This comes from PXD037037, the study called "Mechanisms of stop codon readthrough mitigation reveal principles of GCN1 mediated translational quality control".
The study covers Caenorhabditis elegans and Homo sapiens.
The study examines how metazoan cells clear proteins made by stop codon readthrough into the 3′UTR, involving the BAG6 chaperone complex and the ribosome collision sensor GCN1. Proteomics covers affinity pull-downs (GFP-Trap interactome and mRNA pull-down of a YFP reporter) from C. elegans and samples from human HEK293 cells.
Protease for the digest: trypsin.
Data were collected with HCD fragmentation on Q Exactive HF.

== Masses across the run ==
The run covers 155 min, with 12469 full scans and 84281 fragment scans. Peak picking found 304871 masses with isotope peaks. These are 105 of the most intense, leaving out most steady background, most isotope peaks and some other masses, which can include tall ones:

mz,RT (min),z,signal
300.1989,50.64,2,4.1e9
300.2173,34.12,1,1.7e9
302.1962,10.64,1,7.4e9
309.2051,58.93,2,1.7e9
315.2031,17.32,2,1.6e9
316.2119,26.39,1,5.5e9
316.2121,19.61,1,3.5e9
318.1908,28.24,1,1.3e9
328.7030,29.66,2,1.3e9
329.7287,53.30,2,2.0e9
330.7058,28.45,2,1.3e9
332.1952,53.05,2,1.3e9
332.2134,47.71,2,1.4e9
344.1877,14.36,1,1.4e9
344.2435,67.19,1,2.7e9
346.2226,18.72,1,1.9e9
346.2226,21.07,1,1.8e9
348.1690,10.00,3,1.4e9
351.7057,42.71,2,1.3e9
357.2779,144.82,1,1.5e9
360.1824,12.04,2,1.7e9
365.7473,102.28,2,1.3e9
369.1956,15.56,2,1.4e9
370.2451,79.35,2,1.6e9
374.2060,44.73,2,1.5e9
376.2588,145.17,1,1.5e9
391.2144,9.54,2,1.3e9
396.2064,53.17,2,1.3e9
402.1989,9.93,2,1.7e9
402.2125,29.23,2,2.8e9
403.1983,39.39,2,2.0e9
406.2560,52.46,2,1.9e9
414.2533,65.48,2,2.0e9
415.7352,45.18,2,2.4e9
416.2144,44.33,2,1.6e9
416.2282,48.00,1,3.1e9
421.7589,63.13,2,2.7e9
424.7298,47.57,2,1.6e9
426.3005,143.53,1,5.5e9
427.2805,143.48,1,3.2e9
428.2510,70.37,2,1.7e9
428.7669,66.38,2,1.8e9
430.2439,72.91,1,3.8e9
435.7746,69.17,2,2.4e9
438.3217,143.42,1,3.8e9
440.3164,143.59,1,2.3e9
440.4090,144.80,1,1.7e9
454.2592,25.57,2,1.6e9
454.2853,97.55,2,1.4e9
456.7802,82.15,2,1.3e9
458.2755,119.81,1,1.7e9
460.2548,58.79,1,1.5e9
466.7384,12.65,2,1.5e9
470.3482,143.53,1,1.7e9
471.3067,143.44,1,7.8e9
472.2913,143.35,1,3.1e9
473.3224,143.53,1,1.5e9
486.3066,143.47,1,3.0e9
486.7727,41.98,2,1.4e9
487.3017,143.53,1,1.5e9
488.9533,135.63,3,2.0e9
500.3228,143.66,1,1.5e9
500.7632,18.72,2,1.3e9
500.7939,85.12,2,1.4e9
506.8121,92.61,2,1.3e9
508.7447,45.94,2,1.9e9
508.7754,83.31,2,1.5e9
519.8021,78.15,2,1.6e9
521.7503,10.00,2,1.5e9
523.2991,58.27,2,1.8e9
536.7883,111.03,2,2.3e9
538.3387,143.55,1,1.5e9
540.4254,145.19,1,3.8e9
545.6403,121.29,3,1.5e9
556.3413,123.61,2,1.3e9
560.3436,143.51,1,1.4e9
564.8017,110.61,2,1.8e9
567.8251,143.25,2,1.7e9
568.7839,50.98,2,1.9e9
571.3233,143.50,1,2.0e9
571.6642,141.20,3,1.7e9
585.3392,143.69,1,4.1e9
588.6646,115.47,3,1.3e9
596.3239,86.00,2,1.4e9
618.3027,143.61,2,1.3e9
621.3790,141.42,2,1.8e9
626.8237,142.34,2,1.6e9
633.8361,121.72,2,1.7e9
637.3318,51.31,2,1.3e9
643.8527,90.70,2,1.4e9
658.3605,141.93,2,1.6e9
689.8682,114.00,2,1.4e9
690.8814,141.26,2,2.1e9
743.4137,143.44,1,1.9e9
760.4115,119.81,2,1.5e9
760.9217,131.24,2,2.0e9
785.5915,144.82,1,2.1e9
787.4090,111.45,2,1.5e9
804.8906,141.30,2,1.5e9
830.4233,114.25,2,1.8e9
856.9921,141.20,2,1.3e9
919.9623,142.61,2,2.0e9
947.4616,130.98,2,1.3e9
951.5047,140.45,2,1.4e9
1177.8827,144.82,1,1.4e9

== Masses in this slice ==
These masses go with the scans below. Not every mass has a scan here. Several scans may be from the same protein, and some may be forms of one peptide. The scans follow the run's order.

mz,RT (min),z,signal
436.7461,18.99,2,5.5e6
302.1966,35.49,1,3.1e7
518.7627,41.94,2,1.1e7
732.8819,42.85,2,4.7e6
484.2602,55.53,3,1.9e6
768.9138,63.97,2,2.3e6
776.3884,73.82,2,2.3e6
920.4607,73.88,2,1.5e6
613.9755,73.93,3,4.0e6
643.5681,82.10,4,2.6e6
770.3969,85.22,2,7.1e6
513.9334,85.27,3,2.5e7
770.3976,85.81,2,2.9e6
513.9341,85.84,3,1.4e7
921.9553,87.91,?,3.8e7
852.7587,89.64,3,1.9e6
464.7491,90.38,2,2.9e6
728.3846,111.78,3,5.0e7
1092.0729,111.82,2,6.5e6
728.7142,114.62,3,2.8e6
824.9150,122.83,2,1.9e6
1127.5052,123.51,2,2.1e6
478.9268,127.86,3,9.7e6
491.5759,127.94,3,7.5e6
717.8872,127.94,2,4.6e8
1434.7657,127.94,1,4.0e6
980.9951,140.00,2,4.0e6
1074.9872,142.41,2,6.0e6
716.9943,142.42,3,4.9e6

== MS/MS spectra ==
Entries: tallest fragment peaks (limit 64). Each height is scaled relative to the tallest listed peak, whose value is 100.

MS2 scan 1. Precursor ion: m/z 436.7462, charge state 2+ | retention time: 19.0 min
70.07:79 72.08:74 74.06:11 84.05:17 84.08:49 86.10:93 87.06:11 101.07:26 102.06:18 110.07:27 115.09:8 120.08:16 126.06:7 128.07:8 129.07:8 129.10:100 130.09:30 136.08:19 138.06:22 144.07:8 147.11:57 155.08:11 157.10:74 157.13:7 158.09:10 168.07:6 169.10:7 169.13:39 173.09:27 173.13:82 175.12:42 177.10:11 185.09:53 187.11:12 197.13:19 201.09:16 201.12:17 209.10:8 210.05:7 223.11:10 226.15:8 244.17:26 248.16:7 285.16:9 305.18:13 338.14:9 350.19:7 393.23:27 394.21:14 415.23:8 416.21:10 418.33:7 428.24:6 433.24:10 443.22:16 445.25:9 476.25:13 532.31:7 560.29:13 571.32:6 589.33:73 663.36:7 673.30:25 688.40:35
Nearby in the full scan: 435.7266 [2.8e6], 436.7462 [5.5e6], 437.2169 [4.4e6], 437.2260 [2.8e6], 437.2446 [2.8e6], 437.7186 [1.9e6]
Candidate: SPVGVQGTK
Confidence in the match: confident
Competing matches: none found
Protein: Delta(3,5)-Delta(2,4)-dienoyl-CoA isomerase, mitochondrial (CELE_F58A6.1, Q20959)
Annotation:
70.07  immonium P
72.08  immonium V
74.06  immonium T
84.05  immonium Q-NH3
84.08  immonium K-NH3
101.07  immonium Q
129.10  y1-H2O
130.09  y1-NH3
147.11  y1
157.10  a2
185.09  b2
248.16  y2
285.16  GVQ internal
305.18  y3
393.23  y8++
415.23  y4-H2O
416.21  y4-NH3
428.24  parent-NH3++
433.24  y4
532.31  y5
571.32  y6-H2O
589.33  y6
688.40  y7

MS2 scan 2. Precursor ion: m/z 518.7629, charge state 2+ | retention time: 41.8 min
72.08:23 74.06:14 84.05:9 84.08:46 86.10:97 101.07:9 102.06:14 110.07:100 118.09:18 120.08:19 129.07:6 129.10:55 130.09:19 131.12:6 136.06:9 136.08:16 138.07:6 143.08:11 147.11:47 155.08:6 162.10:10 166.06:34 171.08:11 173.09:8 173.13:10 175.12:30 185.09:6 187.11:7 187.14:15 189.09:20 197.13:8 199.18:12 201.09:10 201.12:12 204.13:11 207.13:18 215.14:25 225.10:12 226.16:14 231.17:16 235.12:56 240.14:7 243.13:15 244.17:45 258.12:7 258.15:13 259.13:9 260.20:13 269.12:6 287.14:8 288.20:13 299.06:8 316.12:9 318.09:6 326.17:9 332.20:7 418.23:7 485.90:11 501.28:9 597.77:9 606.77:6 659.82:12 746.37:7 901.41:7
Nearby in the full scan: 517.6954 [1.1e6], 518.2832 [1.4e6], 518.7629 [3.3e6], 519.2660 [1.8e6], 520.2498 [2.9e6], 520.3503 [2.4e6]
Candidate: VTFNSPDAGK isolated at M+1
Confidence in the match: doubtful
Competing matches: TSVDEITSGK (doubtful)
Protein: Major sperm protein (C10H11.7, P91035), if the peptide is right
Annotation, assuming the first:
72.08  immonium V
74.06  immonium T
84.08  immonium K-NH3
120.08  immonium F
129.10  y1-H2O
130.09  y1-NH3
147.11  y1
173.13  a2
187.11  y2-NH3
201.12  b2
204.13  y2
235.12  y5-H2O++
258.15  y3-NH3

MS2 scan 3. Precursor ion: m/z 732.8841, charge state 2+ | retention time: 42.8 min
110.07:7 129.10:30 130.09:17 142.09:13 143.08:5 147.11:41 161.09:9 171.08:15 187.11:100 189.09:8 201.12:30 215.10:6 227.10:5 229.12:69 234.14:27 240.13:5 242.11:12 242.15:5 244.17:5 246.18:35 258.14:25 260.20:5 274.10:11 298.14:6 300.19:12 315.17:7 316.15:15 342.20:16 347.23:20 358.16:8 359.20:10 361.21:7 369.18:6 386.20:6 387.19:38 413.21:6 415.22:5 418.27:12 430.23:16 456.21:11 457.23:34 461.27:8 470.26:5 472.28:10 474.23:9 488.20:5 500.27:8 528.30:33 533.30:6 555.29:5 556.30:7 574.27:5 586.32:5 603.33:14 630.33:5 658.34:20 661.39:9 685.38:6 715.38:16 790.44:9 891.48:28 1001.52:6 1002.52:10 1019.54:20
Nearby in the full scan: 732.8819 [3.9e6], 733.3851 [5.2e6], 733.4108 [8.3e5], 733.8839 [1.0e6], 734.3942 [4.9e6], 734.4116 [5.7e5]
Candidate: TSAK[+58.0055]QTESLNSIK
Confidence in the match: leaning
Competing matches: none found
Protein: ATP synthase F(0) complex subunit B2, mitochondrial (asb-2, Q19126), if the peptide is right
Annotation:
129.10  y1-H2O
130.09  y1-NH3
147.11  y1
161.09  a2
171.08  b2-H2O
189.09  b2
242.11  b3-H2O
260.20  y2
315.17  SLN internal
347.23  y3
386.20  AK[+58.0055]Q internal
461.27  y4
574.27  b5
603.33  y10++
630.33  y11-NH3++
661.39  y6
790.44  y7
891.48  y8
1001.52  y9-H2O
1002.52  y9-NH3
1019.54  y9

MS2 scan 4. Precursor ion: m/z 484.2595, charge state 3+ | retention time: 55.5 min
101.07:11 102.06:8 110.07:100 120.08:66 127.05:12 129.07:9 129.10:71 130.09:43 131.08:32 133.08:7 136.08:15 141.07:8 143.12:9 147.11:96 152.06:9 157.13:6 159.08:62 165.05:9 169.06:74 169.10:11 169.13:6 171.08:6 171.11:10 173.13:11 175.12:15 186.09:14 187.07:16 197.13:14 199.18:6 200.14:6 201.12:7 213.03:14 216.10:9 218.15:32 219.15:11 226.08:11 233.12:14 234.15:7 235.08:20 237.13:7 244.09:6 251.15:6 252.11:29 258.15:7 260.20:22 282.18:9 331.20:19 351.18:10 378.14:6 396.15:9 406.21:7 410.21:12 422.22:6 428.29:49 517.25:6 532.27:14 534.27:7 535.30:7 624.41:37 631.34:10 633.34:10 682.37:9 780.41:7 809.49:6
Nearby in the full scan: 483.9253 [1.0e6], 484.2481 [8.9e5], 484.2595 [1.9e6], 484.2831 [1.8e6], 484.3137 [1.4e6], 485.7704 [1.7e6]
Candidate: NHVAIFHVAAGDAK isolated at M+1
Confidence in the match: confident
Competing matches: none found
Protein: Major sperm protein (C10H11.7, P91035)
Annotation:
110.07  immonium H
120.08  immonium F
129.10  y1-H2O
130.09  y1-NH3
147.11  y1
200.14  y2-H2O
201.12  y2-NH3
218.15  y2
235.08  b2-NH3
244.09  AGD internal
252.11  b2
351.18  b3
410.21  b7++
422.22  b4
532.27  y6
535.30  b5
631.34  y7
682.37  b6

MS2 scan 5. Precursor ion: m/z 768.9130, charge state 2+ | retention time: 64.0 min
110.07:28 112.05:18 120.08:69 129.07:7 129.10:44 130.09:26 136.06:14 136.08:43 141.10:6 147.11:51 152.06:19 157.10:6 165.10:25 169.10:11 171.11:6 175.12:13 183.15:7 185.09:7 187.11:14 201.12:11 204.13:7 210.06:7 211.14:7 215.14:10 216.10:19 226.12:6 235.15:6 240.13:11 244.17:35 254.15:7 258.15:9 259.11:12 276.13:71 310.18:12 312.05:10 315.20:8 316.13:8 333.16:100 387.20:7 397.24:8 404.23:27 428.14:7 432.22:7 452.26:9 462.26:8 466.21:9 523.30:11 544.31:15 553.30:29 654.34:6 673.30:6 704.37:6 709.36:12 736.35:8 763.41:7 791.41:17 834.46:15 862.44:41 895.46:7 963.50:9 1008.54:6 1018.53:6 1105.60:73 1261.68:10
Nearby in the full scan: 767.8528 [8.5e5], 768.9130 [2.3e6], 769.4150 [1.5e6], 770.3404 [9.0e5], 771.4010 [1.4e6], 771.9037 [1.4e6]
Candidate: FQGVPLK[+58.0055]GEAHAPK
Confidence in the match: leaning
Competing matches: none found
Protein: ATP synthase F(0) complex subunit B2, mitochondrial (asb-2, Q19126), if the peptide is right
Annotation:
110.07  immonium H
120.08  immonium F
129.10  y1-H2O
130.09  y1-NH3
141.10  AP-CO internal
147.11  y1
157.10  GV internal
169.10  AP internal
183.15  PL-CO internal
211.14  PL internal
244.17  y2
254.15  GVP internal
259.11  b2-NH3
276.13  b2
315.20  y3
316.13  b3-NH3
333.16  b3
397.24  PLK[+58.0055] internal
404.23  a4
432.22  b4
452.26  y4
523.30  y5
553.30  y10++
654.34  PLK[+58.0055]GEA internal
709.36  y7
895.46  y8
1008.54  y9
1105.60  y10
1261.68  y12

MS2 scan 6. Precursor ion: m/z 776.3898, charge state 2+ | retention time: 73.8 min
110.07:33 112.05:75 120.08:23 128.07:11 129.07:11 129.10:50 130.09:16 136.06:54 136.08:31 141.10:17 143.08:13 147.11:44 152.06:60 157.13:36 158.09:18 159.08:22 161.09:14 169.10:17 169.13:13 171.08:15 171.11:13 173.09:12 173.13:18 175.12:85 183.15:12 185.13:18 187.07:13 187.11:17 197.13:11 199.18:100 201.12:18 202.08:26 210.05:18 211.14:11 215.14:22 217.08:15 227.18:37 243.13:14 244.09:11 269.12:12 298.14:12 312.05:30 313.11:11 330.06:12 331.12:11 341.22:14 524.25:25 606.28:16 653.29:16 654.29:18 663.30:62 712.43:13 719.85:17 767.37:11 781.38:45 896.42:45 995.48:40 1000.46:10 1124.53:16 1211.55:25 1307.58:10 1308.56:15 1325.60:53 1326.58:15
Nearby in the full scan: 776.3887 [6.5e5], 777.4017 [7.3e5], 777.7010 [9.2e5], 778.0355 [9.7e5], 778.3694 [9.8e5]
Candidate: LINSEVDKEFSDR
Confidence in the match: confident
Competing matches: none found
Protein: ATP synthase F(0) complex subunit B2, mitochondrial (asb-2, Q19126)
Annotation:
120.08  immonium F
158.09  y1-NH3
175.12  y1
199.18  a2
202.08  NS internal
217.08  SE internal
227.18  b2
313.11  NSE-H2O internal
331.12  NSE internal
341.22  b3
524.25  y4
606.28  y10++
653.29  y5
654.29  y11-H2O++
663.30  y11++
719.85  y12++
767.37  parent-H2O++
781.38  y6
896.42  y7
995.48  y8
1124.53  y9
1211.55  y10
1307.58  y11-H2O
1308.56  y11-NH3
1325.60  y11

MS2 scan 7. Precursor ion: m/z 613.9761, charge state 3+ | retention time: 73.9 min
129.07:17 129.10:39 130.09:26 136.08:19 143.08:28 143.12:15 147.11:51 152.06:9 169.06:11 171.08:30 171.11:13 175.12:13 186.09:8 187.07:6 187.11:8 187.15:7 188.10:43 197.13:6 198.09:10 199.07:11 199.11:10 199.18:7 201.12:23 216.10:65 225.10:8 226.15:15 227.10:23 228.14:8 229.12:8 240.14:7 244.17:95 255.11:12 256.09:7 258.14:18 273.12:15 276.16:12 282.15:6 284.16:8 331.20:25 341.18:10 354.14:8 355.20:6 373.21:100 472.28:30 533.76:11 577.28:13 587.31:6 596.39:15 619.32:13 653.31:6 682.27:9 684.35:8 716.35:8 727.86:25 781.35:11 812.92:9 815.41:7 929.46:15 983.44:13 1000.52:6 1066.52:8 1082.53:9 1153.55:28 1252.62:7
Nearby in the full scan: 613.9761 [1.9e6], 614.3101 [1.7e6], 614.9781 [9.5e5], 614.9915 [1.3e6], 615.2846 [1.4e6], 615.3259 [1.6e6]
Candidate: NTGISTISHNVEDVPEK
Confidence in the match: confident
Competing matches: none found
Protein: Major facilitator superfamily (MFS) profile domain-containing protein (mfsc-1, D1MN75)
Annotation:
129.10  y1-H2O
130.09  y1-NH3
143.12  GI-CO internal
147.11  y1
171.11  GI internal
187.11  y3++
188.10  a2
197.13  VP internal
198.09  b2-H2O
199.07  b2-NH3
199.11  PE-CO internal
201.12  IS internal
216.10  b2
225.10  SH internal
227.10  PE internal
229.12  VE internal
255.11  b3-H2O
256.09  b3-NH3
258.14  y2-H2O
273.12  b3
276.16  y2
355.20  y3-H2O
373.21  y3
472.28  y4
533.76  y9++
577.28  y10++
587.31  y5
716.35  y6
727.86  y13++
812.92  y15++
815.41  y7
929.46  y8
1066.52  y9
1153.55  y10

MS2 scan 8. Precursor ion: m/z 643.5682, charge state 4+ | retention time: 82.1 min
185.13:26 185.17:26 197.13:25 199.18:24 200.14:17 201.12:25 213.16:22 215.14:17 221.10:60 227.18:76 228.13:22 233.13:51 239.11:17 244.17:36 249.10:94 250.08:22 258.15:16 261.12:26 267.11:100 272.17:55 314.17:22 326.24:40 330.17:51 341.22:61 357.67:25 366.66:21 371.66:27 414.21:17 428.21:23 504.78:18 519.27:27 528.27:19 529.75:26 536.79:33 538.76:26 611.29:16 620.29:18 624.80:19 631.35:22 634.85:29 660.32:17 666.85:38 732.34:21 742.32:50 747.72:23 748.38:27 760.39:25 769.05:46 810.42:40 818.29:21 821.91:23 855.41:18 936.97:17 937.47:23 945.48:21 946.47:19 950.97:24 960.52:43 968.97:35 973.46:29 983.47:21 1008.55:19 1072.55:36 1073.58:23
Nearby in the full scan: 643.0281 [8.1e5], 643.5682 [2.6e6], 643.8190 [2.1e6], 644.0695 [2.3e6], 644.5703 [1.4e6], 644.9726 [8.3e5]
Candidate: EHPDRDLVNYPYPARPM[+15.9949]YPPK
Confidence in the match: fairly confident
Competing matches: none found
Protein: ATP synthase F(0) complex subunit B2, mitochondrial (asb-2, Q19126)
Annotation:
239.11  a2
244.17  y2
249.10  b2-H2O
267.11  b2
341.22  y3
366.66  b6-H2O++
504.78  y9-CH4SO++
528.27  y9-NH3++
529.75  b9-H2O++
536.79  y9++
538.76  b9++
611.29  b10-H2O++
620.29  b10++
634.85  y11-CH4SO++
660.32  b11-NH3++
666.85  y11++
748.38  y6
769.05  y19+++
1072.55  y9

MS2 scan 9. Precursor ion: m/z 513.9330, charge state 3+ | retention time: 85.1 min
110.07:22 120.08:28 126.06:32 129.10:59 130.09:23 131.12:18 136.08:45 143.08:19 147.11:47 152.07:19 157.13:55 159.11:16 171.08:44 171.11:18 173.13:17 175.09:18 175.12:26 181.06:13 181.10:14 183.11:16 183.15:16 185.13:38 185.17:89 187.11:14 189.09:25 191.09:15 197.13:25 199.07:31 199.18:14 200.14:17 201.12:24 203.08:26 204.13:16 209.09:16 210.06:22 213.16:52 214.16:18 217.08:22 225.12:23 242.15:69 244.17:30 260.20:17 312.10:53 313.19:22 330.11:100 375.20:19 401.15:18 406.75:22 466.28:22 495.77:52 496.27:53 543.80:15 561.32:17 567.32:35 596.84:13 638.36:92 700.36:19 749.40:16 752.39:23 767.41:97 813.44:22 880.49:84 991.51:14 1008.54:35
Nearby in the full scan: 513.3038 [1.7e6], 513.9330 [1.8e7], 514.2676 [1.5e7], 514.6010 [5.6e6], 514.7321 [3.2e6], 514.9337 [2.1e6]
Candidate: ESMALQLEATYRK
Confidence in the match: confident
Competing matches: none found
Protein: ATP synthase F(0) complex subunit B2, mitochondrial (asb-2, Q19126)
Annotation:
129.10  y1-H2O
130.09  y1-NH3
136.08  immonium Y
147.11  y1
157.13  AL-CO internal
175.09  MA-CO internal
185.13  AL internal
189.09  a2
199.07  b2-H2O
203.08  MA internal
214.16  LQ-CO internal
217.08  b2
242.15  LQ internal
313.19  ALQ internal
330.11  b3-H2O
375.20  y6-H2O++
401.15  b4-H2O
466.28  y3
495.77  y8-H2O++
496.27  y8-NH3++
561.32  y9++
567.32  y4
596.84  y10++
638.36  y5
749.40  y6-H2O
767.41  y6
880.49  y7
991.51  y8-NH3
1008.54  y8

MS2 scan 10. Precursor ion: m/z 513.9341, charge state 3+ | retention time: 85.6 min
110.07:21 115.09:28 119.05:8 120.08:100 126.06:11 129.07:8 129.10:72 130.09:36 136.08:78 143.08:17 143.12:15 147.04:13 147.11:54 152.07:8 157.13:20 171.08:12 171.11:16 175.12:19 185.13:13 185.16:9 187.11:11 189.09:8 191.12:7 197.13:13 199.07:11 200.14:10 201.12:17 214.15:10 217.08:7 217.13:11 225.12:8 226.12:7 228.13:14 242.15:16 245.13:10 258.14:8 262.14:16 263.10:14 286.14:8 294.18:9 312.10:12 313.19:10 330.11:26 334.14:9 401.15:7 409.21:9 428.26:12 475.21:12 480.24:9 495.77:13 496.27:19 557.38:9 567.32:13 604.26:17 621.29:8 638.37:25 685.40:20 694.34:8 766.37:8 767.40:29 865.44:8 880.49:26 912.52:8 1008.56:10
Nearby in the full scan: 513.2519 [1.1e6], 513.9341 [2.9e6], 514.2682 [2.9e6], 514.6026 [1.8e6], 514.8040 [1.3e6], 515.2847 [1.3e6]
Same precursor as scan 9. Shared peaks include that scan's b2, y1, y4, y5, y6, y7 and y8.
Candidate: ESMALQLEATYRK
Confidence in the match: confident
Competing matches: none found
Protein: ATP synthase F(0) complex subunit B2, mitochondrial (asb-2, Q19126)
Annotation:
129.10  y1-H2O
130.09  y1-NH3
136.08  immonium Y
147.11  y1
189.09  a2
199.07  b2-H2O
217.08  b2
313.19  ALQ internal
330.11  b3-H2O
401.15  b4-H2O
495.77  y8-H2O++
496.27  y8-NH3++
567.32  y4
638.37  y5
767.40  y6
880.49  y7
1008.56  y8

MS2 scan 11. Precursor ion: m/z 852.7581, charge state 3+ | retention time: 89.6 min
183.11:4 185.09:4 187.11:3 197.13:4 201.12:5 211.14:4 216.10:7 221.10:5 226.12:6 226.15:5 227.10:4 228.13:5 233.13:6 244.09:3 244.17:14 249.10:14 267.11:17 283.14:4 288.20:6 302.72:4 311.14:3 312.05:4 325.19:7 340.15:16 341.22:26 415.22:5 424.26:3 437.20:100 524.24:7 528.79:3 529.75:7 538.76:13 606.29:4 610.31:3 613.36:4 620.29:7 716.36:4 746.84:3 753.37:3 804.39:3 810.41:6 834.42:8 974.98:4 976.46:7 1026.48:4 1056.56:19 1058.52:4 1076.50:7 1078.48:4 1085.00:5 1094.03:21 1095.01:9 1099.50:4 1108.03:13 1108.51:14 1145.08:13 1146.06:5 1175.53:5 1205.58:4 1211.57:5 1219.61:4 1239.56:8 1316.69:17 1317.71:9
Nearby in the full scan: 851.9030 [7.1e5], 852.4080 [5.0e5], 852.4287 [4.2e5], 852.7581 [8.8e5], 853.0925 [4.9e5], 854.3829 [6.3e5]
Candidate: EHPDRDLVNYPYPARPMYPPK isolated at M+1
Confidence in the match: fairly confident
Competing matches: none found
Protein: ATP synthase F(0) complex subunit B2, mitochondrial (asb-2, Q19126)
Annotation:
226.15  y2-H2O
244.17  y2
249.10  b2-H2O
267.11  b2
341.22  y3
528.79  y9++
529.75  b9-H2O++
538.76  b9++
610.31  y10++
620.29  b10++
716.36  PARPMY internal
1026.48  b17++
1056.56  y9
1058.52  b9-H2O
1076.50  b9
1099.50  b18-NH3++
1108.03  b18++
1145.08  y19++
1219.61  y10
1239.56  b10
1316.69  y11

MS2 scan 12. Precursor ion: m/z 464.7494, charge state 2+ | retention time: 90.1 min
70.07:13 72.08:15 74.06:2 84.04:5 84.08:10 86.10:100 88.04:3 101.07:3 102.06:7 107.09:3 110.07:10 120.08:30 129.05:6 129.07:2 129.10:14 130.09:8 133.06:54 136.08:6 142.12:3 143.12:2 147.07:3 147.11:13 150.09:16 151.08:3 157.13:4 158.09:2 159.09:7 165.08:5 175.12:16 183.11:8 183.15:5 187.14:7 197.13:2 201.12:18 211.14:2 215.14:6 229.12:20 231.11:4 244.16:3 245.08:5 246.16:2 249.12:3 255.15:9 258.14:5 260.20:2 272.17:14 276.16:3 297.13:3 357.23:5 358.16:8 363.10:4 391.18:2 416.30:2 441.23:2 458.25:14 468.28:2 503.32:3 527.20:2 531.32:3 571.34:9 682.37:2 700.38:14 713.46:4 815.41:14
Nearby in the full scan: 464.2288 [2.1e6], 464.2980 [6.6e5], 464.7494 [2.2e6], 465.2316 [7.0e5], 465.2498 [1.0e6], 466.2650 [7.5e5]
Candidate: LDEIWPR
Confidence in the match: confident
Competing matches: none found
Protein: Plasma membrane calcium-transporting ATPase mca-1 (mca-1, G5EFR6)
Annotation:
70.07  immonium P
84.04  immonium E-H2O
86.10  immonium L/I
88.04  immonium D
102.06  immonium E
158.09  y1-NH3
159.09  immonium W
175.12  y1
201.12  a2
229.12  b2
245.08  DE internal
255.15  y2-NH3
272.17  y2
358.16  b3
441.23  y3-NH3
458.25  y3
571.34  y4
682.37  y5-H2O
700.38  y5
815.41  y6

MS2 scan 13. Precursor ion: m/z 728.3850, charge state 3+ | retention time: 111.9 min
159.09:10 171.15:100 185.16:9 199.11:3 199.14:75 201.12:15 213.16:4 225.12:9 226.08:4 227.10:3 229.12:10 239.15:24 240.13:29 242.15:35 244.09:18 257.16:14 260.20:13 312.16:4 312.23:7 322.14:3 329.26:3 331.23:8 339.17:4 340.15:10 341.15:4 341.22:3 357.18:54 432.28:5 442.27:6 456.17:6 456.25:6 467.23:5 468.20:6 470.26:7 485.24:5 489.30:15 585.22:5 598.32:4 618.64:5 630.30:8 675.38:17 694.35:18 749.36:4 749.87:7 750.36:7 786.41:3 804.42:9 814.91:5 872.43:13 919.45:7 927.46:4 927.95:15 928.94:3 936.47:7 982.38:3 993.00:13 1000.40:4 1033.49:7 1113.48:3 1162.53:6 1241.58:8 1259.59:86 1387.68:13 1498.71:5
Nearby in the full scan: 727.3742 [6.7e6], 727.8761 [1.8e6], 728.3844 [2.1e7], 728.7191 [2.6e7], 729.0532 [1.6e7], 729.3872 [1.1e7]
Candidate: VVLQDIQKPENDEWGTALK
Confidence in the match: confident
Competing matches: none found
Protein: Ferritin (ftn-2, Q9TYS3)
Annotation:
159.09  immonium W
171.15  a2
185.16  VL-CO internal
199.11  PE-CO internal
199.14  b2
201.12  DI-CO internal
213.16  VL internal
227.10  PE internal
229.12  DI internal
242.15  LQ internal
244.09  QD internal
257.16  QK internal
260.20  y2
312.23  b3
331.23  y3
341.15  PEN internal
341.22  VLQ internal
357.18  LQD internal
432.28  y4
456.17  PEND internal
456.25  VLQD internal
470.26  LQDI internal
485.24  QDIQ internal
489.30  y5
585.22  PENDE internal
630.30  y11++
675.38  y6
694.35  y12++
749.36  y13-H2O++
749.87  y13-NH3++
750.36  y13-NH3++ iso1
786.41  y7-H2O
804.42  y7
814.91  y14++
872.43  y15++
919.45  y8
927.46  y16-H2O++
927.95  y16-NH3++
936.47  y16++
993.00  y17++
1033.49  y9
1162.53  y10
1241.58  y11-H2O
1259.59  y11
1387.68  y12
1498.71  y13-NH3

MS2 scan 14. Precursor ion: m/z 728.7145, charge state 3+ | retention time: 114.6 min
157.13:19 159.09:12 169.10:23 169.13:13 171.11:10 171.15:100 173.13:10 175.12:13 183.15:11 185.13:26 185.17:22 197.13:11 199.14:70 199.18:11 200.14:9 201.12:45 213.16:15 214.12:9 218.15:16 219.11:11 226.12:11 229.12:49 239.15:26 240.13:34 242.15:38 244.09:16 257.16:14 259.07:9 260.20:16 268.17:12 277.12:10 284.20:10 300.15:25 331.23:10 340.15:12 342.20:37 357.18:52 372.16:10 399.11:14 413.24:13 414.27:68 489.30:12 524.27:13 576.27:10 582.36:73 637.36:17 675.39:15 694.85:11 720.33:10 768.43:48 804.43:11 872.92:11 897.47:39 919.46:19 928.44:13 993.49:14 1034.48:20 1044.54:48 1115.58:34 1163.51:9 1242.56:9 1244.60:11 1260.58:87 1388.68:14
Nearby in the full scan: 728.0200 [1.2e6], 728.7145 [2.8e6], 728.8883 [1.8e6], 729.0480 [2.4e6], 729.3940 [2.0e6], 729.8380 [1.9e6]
Against scan 13, the neutral mass is about 0.99 Da heavier. The peaks in common include scan 13's b2, y2, y3, y5, y6, y7 and y8. Shifted by that mass, divided by the ion's charge: that scan's y9 to 1034.48, y10 to 1163.51, y11 to 1260.58, y12 to 1388.68, y12++ to 694.85.
Candidate: VVLQDIQKPEN[+0.9840]DEWGTALK
Confidence in the match: confident
Competing matches: none found
Protein: Ferritin (ftn-2, Q9TYS3)
Annotation:
159.09  immonium W
171.15  a2
199.14  b2
260.20  y2
331.23  y3
357.18  LQD internal
414.27  y4-H2O
489.30  y5
675.39  y6
694.85  y12++
804.43  y7
872.92  y15++
919.46  y8
928.44  y16-NH3++
993.49  y17++
1034.48  y9
1163.51  y10
1242.56  y11-H2O
1260.58  y11
1388.68  y12

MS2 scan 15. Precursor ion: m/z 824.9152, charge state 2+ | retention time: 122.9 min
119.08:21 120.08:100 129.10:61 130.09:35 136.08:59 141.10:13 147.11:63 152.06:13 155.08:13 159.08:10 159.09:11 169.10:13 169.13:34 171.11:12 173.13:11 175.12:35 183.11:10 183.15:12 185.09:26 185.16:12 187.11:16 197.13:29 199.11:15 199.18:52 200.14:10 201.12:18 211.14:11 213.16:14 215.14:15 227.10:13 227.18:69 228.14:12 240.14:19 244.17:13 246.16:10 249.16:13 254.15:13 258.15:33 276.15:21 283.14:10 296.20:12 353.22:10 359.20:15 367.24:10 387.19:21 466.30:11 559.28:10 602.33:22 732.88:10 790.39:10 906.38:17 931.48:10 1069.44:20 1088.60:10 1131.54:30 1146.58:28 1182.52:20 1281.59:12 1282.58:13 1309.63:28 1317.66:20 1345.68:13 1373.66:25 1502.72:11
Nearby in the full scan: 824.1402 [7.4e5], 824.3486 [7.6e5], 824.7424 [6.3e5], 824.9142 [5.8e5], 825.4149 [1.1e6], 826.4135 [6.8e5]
Candidate: [+42.0106]-AAFNDTLRAEIEEK
Confidence in the match: confident
Competing matches: none found
Protein: Major sperm protein (C10H11.7, P91035)
Annotation:
120.08  immonium F
129.10  y1-H2O
130.09  y1-NH3
147.11  y1
185.09  b2
258.15  y2-H2O
276.15  y2
387.19  y3-H2O
732.88  y12++
931.48  b8
1088.60  y9
1131.54  b10
1317.66  y11
1345.68  a12
1373.66  b12
1502.72  b13

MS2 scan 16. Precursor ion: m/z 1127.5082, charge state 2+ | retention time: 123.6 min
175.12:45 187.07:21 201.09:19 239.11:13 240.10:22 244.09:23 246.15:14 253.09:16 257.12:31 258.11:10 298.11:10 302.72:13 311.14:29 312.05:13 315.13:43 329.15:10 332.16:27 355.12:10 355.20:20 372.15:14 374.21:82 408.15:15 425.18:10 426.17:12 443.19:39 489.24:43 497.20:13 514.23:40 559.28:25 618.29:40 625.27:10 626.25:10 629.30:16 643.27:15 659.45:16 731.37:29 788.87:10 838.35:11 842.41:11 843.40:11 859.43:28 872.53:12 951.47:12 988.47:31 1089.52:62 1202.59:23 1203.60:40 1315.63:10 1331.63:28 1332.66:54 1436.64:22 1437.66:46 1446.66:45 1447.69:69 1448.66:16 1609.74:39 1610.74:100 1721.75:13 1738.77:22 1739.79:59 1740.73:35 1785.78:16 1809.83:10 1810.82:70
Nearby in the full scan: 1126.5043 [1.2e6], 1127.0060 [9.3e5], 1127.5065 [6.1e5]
Candidate: unidentified

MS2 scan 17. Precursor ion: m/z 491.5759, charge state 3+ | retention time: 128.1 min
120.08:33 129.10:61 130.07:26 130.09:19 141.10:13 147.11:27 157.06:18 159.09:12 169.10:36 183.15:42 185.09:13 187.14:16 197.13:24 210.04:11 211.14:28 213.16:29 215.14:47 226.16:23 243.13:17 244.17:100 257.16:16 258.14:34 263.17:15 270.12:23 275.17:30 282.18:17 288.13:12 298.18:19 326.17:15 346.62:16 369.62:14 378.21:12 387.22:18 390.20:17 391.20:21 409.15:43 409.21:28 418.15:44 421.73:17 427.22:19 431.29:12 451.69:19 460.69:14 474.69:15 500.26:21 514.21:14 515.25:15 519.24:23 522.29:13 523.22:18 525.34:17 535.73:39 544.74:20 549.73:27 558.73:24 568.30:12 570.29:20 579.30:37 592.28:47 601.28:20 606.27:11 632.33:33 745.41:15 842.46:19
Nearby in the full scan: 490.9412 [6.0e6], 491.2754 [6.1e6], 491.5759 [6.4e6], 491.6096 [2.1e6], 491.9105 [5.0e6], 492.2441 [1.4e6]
Candidate: EWSAPEPLPAIPK plus a calcium ion in place of two protons (+37.947 Da), site not determined
Confidence in the match: tentative
Competing matches: none found
Protein: ATP synthase F(0) complex subunit B2, mitochondrial (asb-2, Q19126), if the peptide is right
Annotation:
129.10  y1-H2O
130.09  y1-NH3
147.11  y1
159.09  immonium W
226.16  y2-H2O
244.17  y2
263.17  y5++
288.13  a2
500.26  y9++
525.34  y5
570.29  y11-H2O++
579.30  y11++

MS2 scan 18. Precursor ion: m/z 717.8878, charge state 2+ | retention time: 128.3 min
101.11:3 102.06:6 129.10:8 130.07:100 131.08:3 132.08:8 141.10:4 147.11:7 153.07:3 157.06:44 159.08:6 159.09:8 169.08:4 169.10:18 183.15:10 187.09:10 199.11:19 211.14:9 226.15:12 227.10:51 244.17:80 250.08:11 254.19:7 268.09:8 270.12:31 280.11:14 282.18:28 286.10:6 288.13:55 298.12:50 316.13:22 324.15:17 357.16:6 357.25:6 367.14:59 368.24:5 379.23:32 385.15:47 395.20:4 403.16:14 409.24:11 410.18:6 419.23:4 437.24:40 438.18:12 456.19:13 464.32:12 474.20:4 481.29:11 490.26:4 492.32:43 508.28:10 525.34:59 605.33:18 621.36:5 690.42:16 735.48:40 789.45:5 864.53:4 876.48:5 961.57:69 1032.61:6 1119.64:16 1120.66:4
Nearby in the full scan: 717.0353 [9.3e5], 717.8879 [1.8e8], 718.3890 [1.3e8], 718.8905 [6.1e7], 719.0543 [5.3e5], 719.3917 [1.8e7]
Candidate: EWSAPEPLPAIPK
Confidence in the match: confident
Competing matches: none found
Protein: ATP synthase F(0) complex subunit B2, mitochondrial (asb-2, Q19126)
Annotation:
101.11  immonium K
102.06  a1
129.10  y1-H2O
131.08  SA-CO internal
141.10  AP-CO internal
147.11  y1
159.08  SA internal
159.09  immonium W
169.10  AP internal
183.15  PL-CO internal
199.11  PE-CO internal
211.14  PL internal
226.15  y2-H2O
227.10  PE internal
244.17  y2
282.18  LPA internal
288.13  a2
298.12  b2-H2O
316.13  b2
324.15  PEP internal
357.25  y3
368.24  y7++
379.23  PLPA internal
385.15  b3-H2O
403.16  b3
437.24  PEPL internal
456.19  b4-H2O
474.20  b4
481.29  y9++
492.32  PLPAI internal
525.34  y5
605.33  PEPLPA internal
735.48  y7
864.53  y8
961.57  y9
1032.61  y10
1119.64  y11

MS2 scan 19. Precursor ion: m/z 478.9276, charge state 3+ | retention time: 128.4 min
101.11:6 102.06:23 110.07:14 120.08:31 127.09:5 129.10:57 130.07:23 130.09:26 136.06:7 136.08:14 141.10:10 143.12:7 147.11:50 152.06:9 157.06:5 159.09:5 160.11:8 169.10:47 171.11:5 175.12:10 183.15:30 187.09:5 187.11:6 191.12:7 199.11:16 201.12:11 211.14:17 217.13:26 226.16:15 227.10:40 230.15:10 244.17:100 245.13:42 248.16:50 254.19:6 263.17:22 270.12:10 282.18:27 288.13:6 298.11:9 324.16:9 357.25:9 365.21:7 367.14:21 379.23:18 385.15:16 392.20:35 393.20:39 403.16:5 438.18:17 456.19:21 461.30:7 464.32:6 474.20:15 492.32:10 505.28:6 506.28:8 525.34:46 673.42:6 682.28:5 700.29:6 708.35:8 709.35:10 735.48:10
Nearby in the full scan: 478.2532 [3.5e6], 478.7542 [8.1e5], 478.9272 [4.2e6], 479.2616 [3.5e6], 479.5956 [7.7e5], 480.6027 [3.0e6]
The same neutral mass as scan 18, in a different charge state and at about the same time. The peaks in common include that scan's b3, b4, y1, y2, y3, y5 and y7.
Candidate: EWSAPEPLPAIPK
Confidence in the match: confident
Competing matches: none found
Protein: ATP synthase F(0) complex subunit B2, mitochondrial (asb-2, Q19126)
Annotation:
101.11  immonium K
102.06  a1
129.10  y1-H2O
130.09  y1-NH3
147.11  y1
159.09  immonium W
226.16  y2-H2O
244.17  y2
263.17  y5++
282.18  LPA internal
288.13  a2
324.16  PEP internal
357.25  y3
379.23  PLPA internal
385.15  b3-H2O
403.16  b3
456.19  b4-H2O
474.20  b4
492.32  PLPAI internal
525.34  y5
682.28  b6-H2O
700.29  b6
735.48  y7

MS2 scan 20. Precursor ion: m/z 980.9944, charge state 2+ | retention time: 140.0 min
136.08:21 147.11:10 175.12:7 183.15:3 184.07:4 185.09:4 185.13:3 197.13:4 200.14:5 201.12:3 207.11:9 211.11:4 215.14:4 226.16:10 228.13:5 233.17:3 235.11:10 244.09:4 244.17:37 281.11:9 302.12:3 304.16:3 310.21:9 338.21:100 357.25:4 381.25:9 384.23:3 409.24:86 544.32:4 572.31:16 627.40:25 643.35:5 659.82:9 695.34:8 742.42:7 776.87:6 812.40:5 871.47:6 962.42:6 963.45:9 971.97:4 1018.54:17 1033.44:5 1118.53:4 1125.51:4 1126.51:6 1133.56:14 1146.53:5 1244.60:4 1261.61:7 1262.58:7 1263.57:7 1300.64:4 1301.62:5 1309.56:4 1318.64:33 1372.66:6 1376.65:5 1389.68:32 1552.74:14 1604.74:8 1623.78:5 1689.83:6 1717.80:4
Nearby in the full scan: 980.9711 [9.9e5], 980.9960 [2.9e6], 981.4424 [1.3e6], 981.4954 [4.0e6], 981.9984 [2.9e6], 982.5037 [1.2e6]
Candidate: [-17.0265]-QILAYAGQDFEDNRIPK
Confidence in the match: confident
Competing matches: none found
Protein: Probable glutathione S-transferase 7 (gst-7, P91253)
Annotation:
136.08  immonium Y
147.11  y1
185.13  LA internal
197.13  a2
207.11  b2-H2O
226.16  y2-H2O
235.11  AY internal
244.09  QD internal
244.17  y2
310.21  a3
338.21  b3
357.25  y3
381.25  a4
384.23  NRI internal
409.24  b4
544.32  a5
572.31  b5
627.40  y5
643.35  b6
659.82  y11++
695.34  y12++
742.42  y6
776.87  y13++
812.40  y14++
871.47  y7
1018.54  y8
1133.56  y9
1244.60  y10-NH3
1261.61  y10
1300.64  y11-H2O
1301.62  y11-NH3
1318.64  y11
1372.66  y12-NH3
1389.68  y12
1552.74  y13
1604.74  b14
1623.78  y14

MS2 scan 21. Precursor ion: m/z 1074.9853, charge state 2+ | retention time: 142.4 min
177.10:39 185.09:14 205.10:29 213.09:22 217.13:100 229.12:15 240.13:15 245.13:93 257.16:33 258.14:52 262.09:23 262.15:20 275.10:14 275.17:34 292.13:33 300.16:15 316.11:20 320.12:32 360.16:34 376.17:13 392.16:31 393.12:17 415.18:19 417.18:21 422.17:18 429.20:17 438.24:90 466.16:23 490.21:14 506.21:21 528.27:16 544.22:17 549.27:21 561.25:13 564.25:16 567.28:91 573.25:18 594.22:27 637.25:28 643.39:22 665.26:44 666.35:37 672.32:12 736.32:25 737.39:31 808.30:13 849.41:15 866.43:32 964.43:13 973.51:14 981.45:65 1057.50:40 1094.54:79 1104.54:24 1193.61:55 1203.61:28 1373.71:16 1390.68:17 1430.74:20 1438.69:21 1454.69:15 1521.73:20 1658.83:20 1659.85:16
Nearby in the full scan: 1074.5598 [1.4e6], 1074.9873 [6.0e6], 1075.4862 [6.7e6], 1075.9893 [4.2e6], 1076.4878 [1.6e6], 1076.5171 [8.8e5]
Candidate: GFDPFM[+15.9949]NMVIDEAVEYQK
Confidence in the match: fairly confident
Competing matches: GFDPFMNM[+15.9949]VIDEAVEYQK (doubtful)
Protein: Probable small nuclear ribonucleoprotein G (snr-7, Q9N4G9)
Annotation, assuming the first:
177.10  a2
185.09  DP-CO internal
205.10  b2
213.09  DP internal
217.13  PF-CO internal
229.12  ID internal
245.13  PF internal
257.16  y2-H2O
258.14  y2-NH3
262.09  M[+15.9949]N internal
275.17  y2
292.13  a3
300.16  EAV internal
316.11  DEA internal
320.12  b3
360.16  FDP internal
392.16  PFM[+15.9949] internal
415.18  DEAV internal
417.18  b4
429.20  IDEA internal
438.24  y3
506.21  PFM[+15.9949]N internal
549.27  y4-H2O
564.25  b5
567.28  y4
637.25  PFM[+15.9949]NM internal
666.35  y5
736.32  PFM[+15.9949]NMV internal
737.39  y6
808.30  b7-NH3
849.41  y7-NH3
866.43  y7
964.43  y8-NH3
981.45  y8
1094.54  y9
1193.61  y10
1438.69  y12
1521.73  y13-CH4SO

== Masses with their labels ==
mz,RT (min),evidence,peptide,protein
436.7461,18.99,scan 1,SPVGVQGTK,"Delta(3,5)-Delta(2,4)-dienoyl-CoA isomerase, mitochondrial (Q20959)"
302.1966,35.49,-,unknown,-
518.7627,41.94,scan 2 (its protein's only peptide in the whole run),VTFNSPDAGK isolated at M+1 (only a guess),"C10H11.7, if the peptide is right (rests on one peptide)"
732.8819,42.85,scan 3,TSAK[+58.0055]QTESLNSIK (uncertain),"asb-2, if the peptide is right"
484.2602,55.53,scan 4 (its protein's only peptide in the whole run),NHVAIFHVAAGDAK isolated at M+1,C10H11.7 (rests on one peptide)
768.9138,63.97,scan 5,FQGVPLK[+58.0055]GEAHAPK (uncertain),"asb-2, if the peptide is right"
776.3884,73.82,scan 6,LINSEVDKEFSDR,asb-2
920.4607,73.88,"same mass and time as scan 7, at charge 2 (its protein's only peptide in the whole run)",NTGISTISHNVEDVPEK,mfsc-1 (rests on one peptide)
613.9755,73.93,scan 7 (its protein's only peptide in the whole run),NTGISTISHNVEDVPEK,mfsc-1 (rests on one peptide)
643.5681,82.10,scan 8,EHPDRDLVNYPYPARPM[+15.9949]YPPK,asb-2
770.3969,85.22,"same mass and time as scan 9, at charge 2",ESMALQLEATYRK,asb-2
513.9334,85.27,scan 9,ESMALQLEATYRK,asb-2
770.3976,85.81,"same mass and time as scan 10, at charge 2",ESMALQLEATYRK,asb-2
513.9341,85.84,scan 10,ESMALQLEATYRK,asb-2
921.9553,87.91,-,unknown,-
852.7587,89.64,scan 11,EHPDRDLVNYPYPARPMYPPK isolated at M+1,asb-2
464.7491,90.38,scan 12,LDEIWPR,mca-1
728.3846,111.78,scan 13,VVLQDIQKPENDEWGTALK,ftn-2
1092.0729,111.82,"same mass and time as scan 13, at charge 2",VVLQDIQKPENDEWGTALK,ftn-2
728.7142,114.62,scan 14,VVLQDIQKPEN[+0.9840]DEWGTALK,ftn-2
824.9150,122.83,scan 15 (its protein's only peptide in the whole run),[+42.0106]-AAFNDTLRAEIEEK,C10H11.7 (rests on one peptide)
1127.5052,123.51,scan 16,unknown,-
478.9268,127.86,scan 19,EWSAPEPLPAIPK,asb-2
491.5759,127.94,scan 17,"EWSAPEPLPAIPK, carrying a calcium ion in place of two protons (+37.947 Da) at an undetermined site (only a guess)","asb-2, if the peptide is right"
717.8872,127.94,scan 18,EWSAPEPLPAIPK,asb-2
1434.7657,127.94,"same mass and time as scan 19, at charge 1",EWSAPEPLPAIPK,asb-2
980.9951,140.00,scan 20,[-17.0265]-QILAYAGQDFEDNRIPK,gst-7
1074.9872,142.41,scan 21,GFDPFM[+15.9949]NMVIDEAVEYQK (site uncertain),snr-7
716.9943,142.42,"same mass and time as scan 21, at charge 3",GFDPFM[+15.9949]NMVIDEAVEYQK (site uncertain),snr-7

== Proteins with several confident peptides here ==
- Scans 4 and 15: 2 peptides of Major sperm protein (C10H11.7, P91035). These scans cover residues 2-15 and 123-136 of its 177 residues. Scan 2 may belong here too.
- Scans 6, 8, 9, 10, 11, 18 and 19: 4 peptides of ATP synthase F(0) complex subunit B2, mitochondrial (asb-2, Q19126). These scans cover residues 70-82, 86-106, 226-238 and 272-284 of its 305 residues. Scans 3, 5 and 17 may belong here too.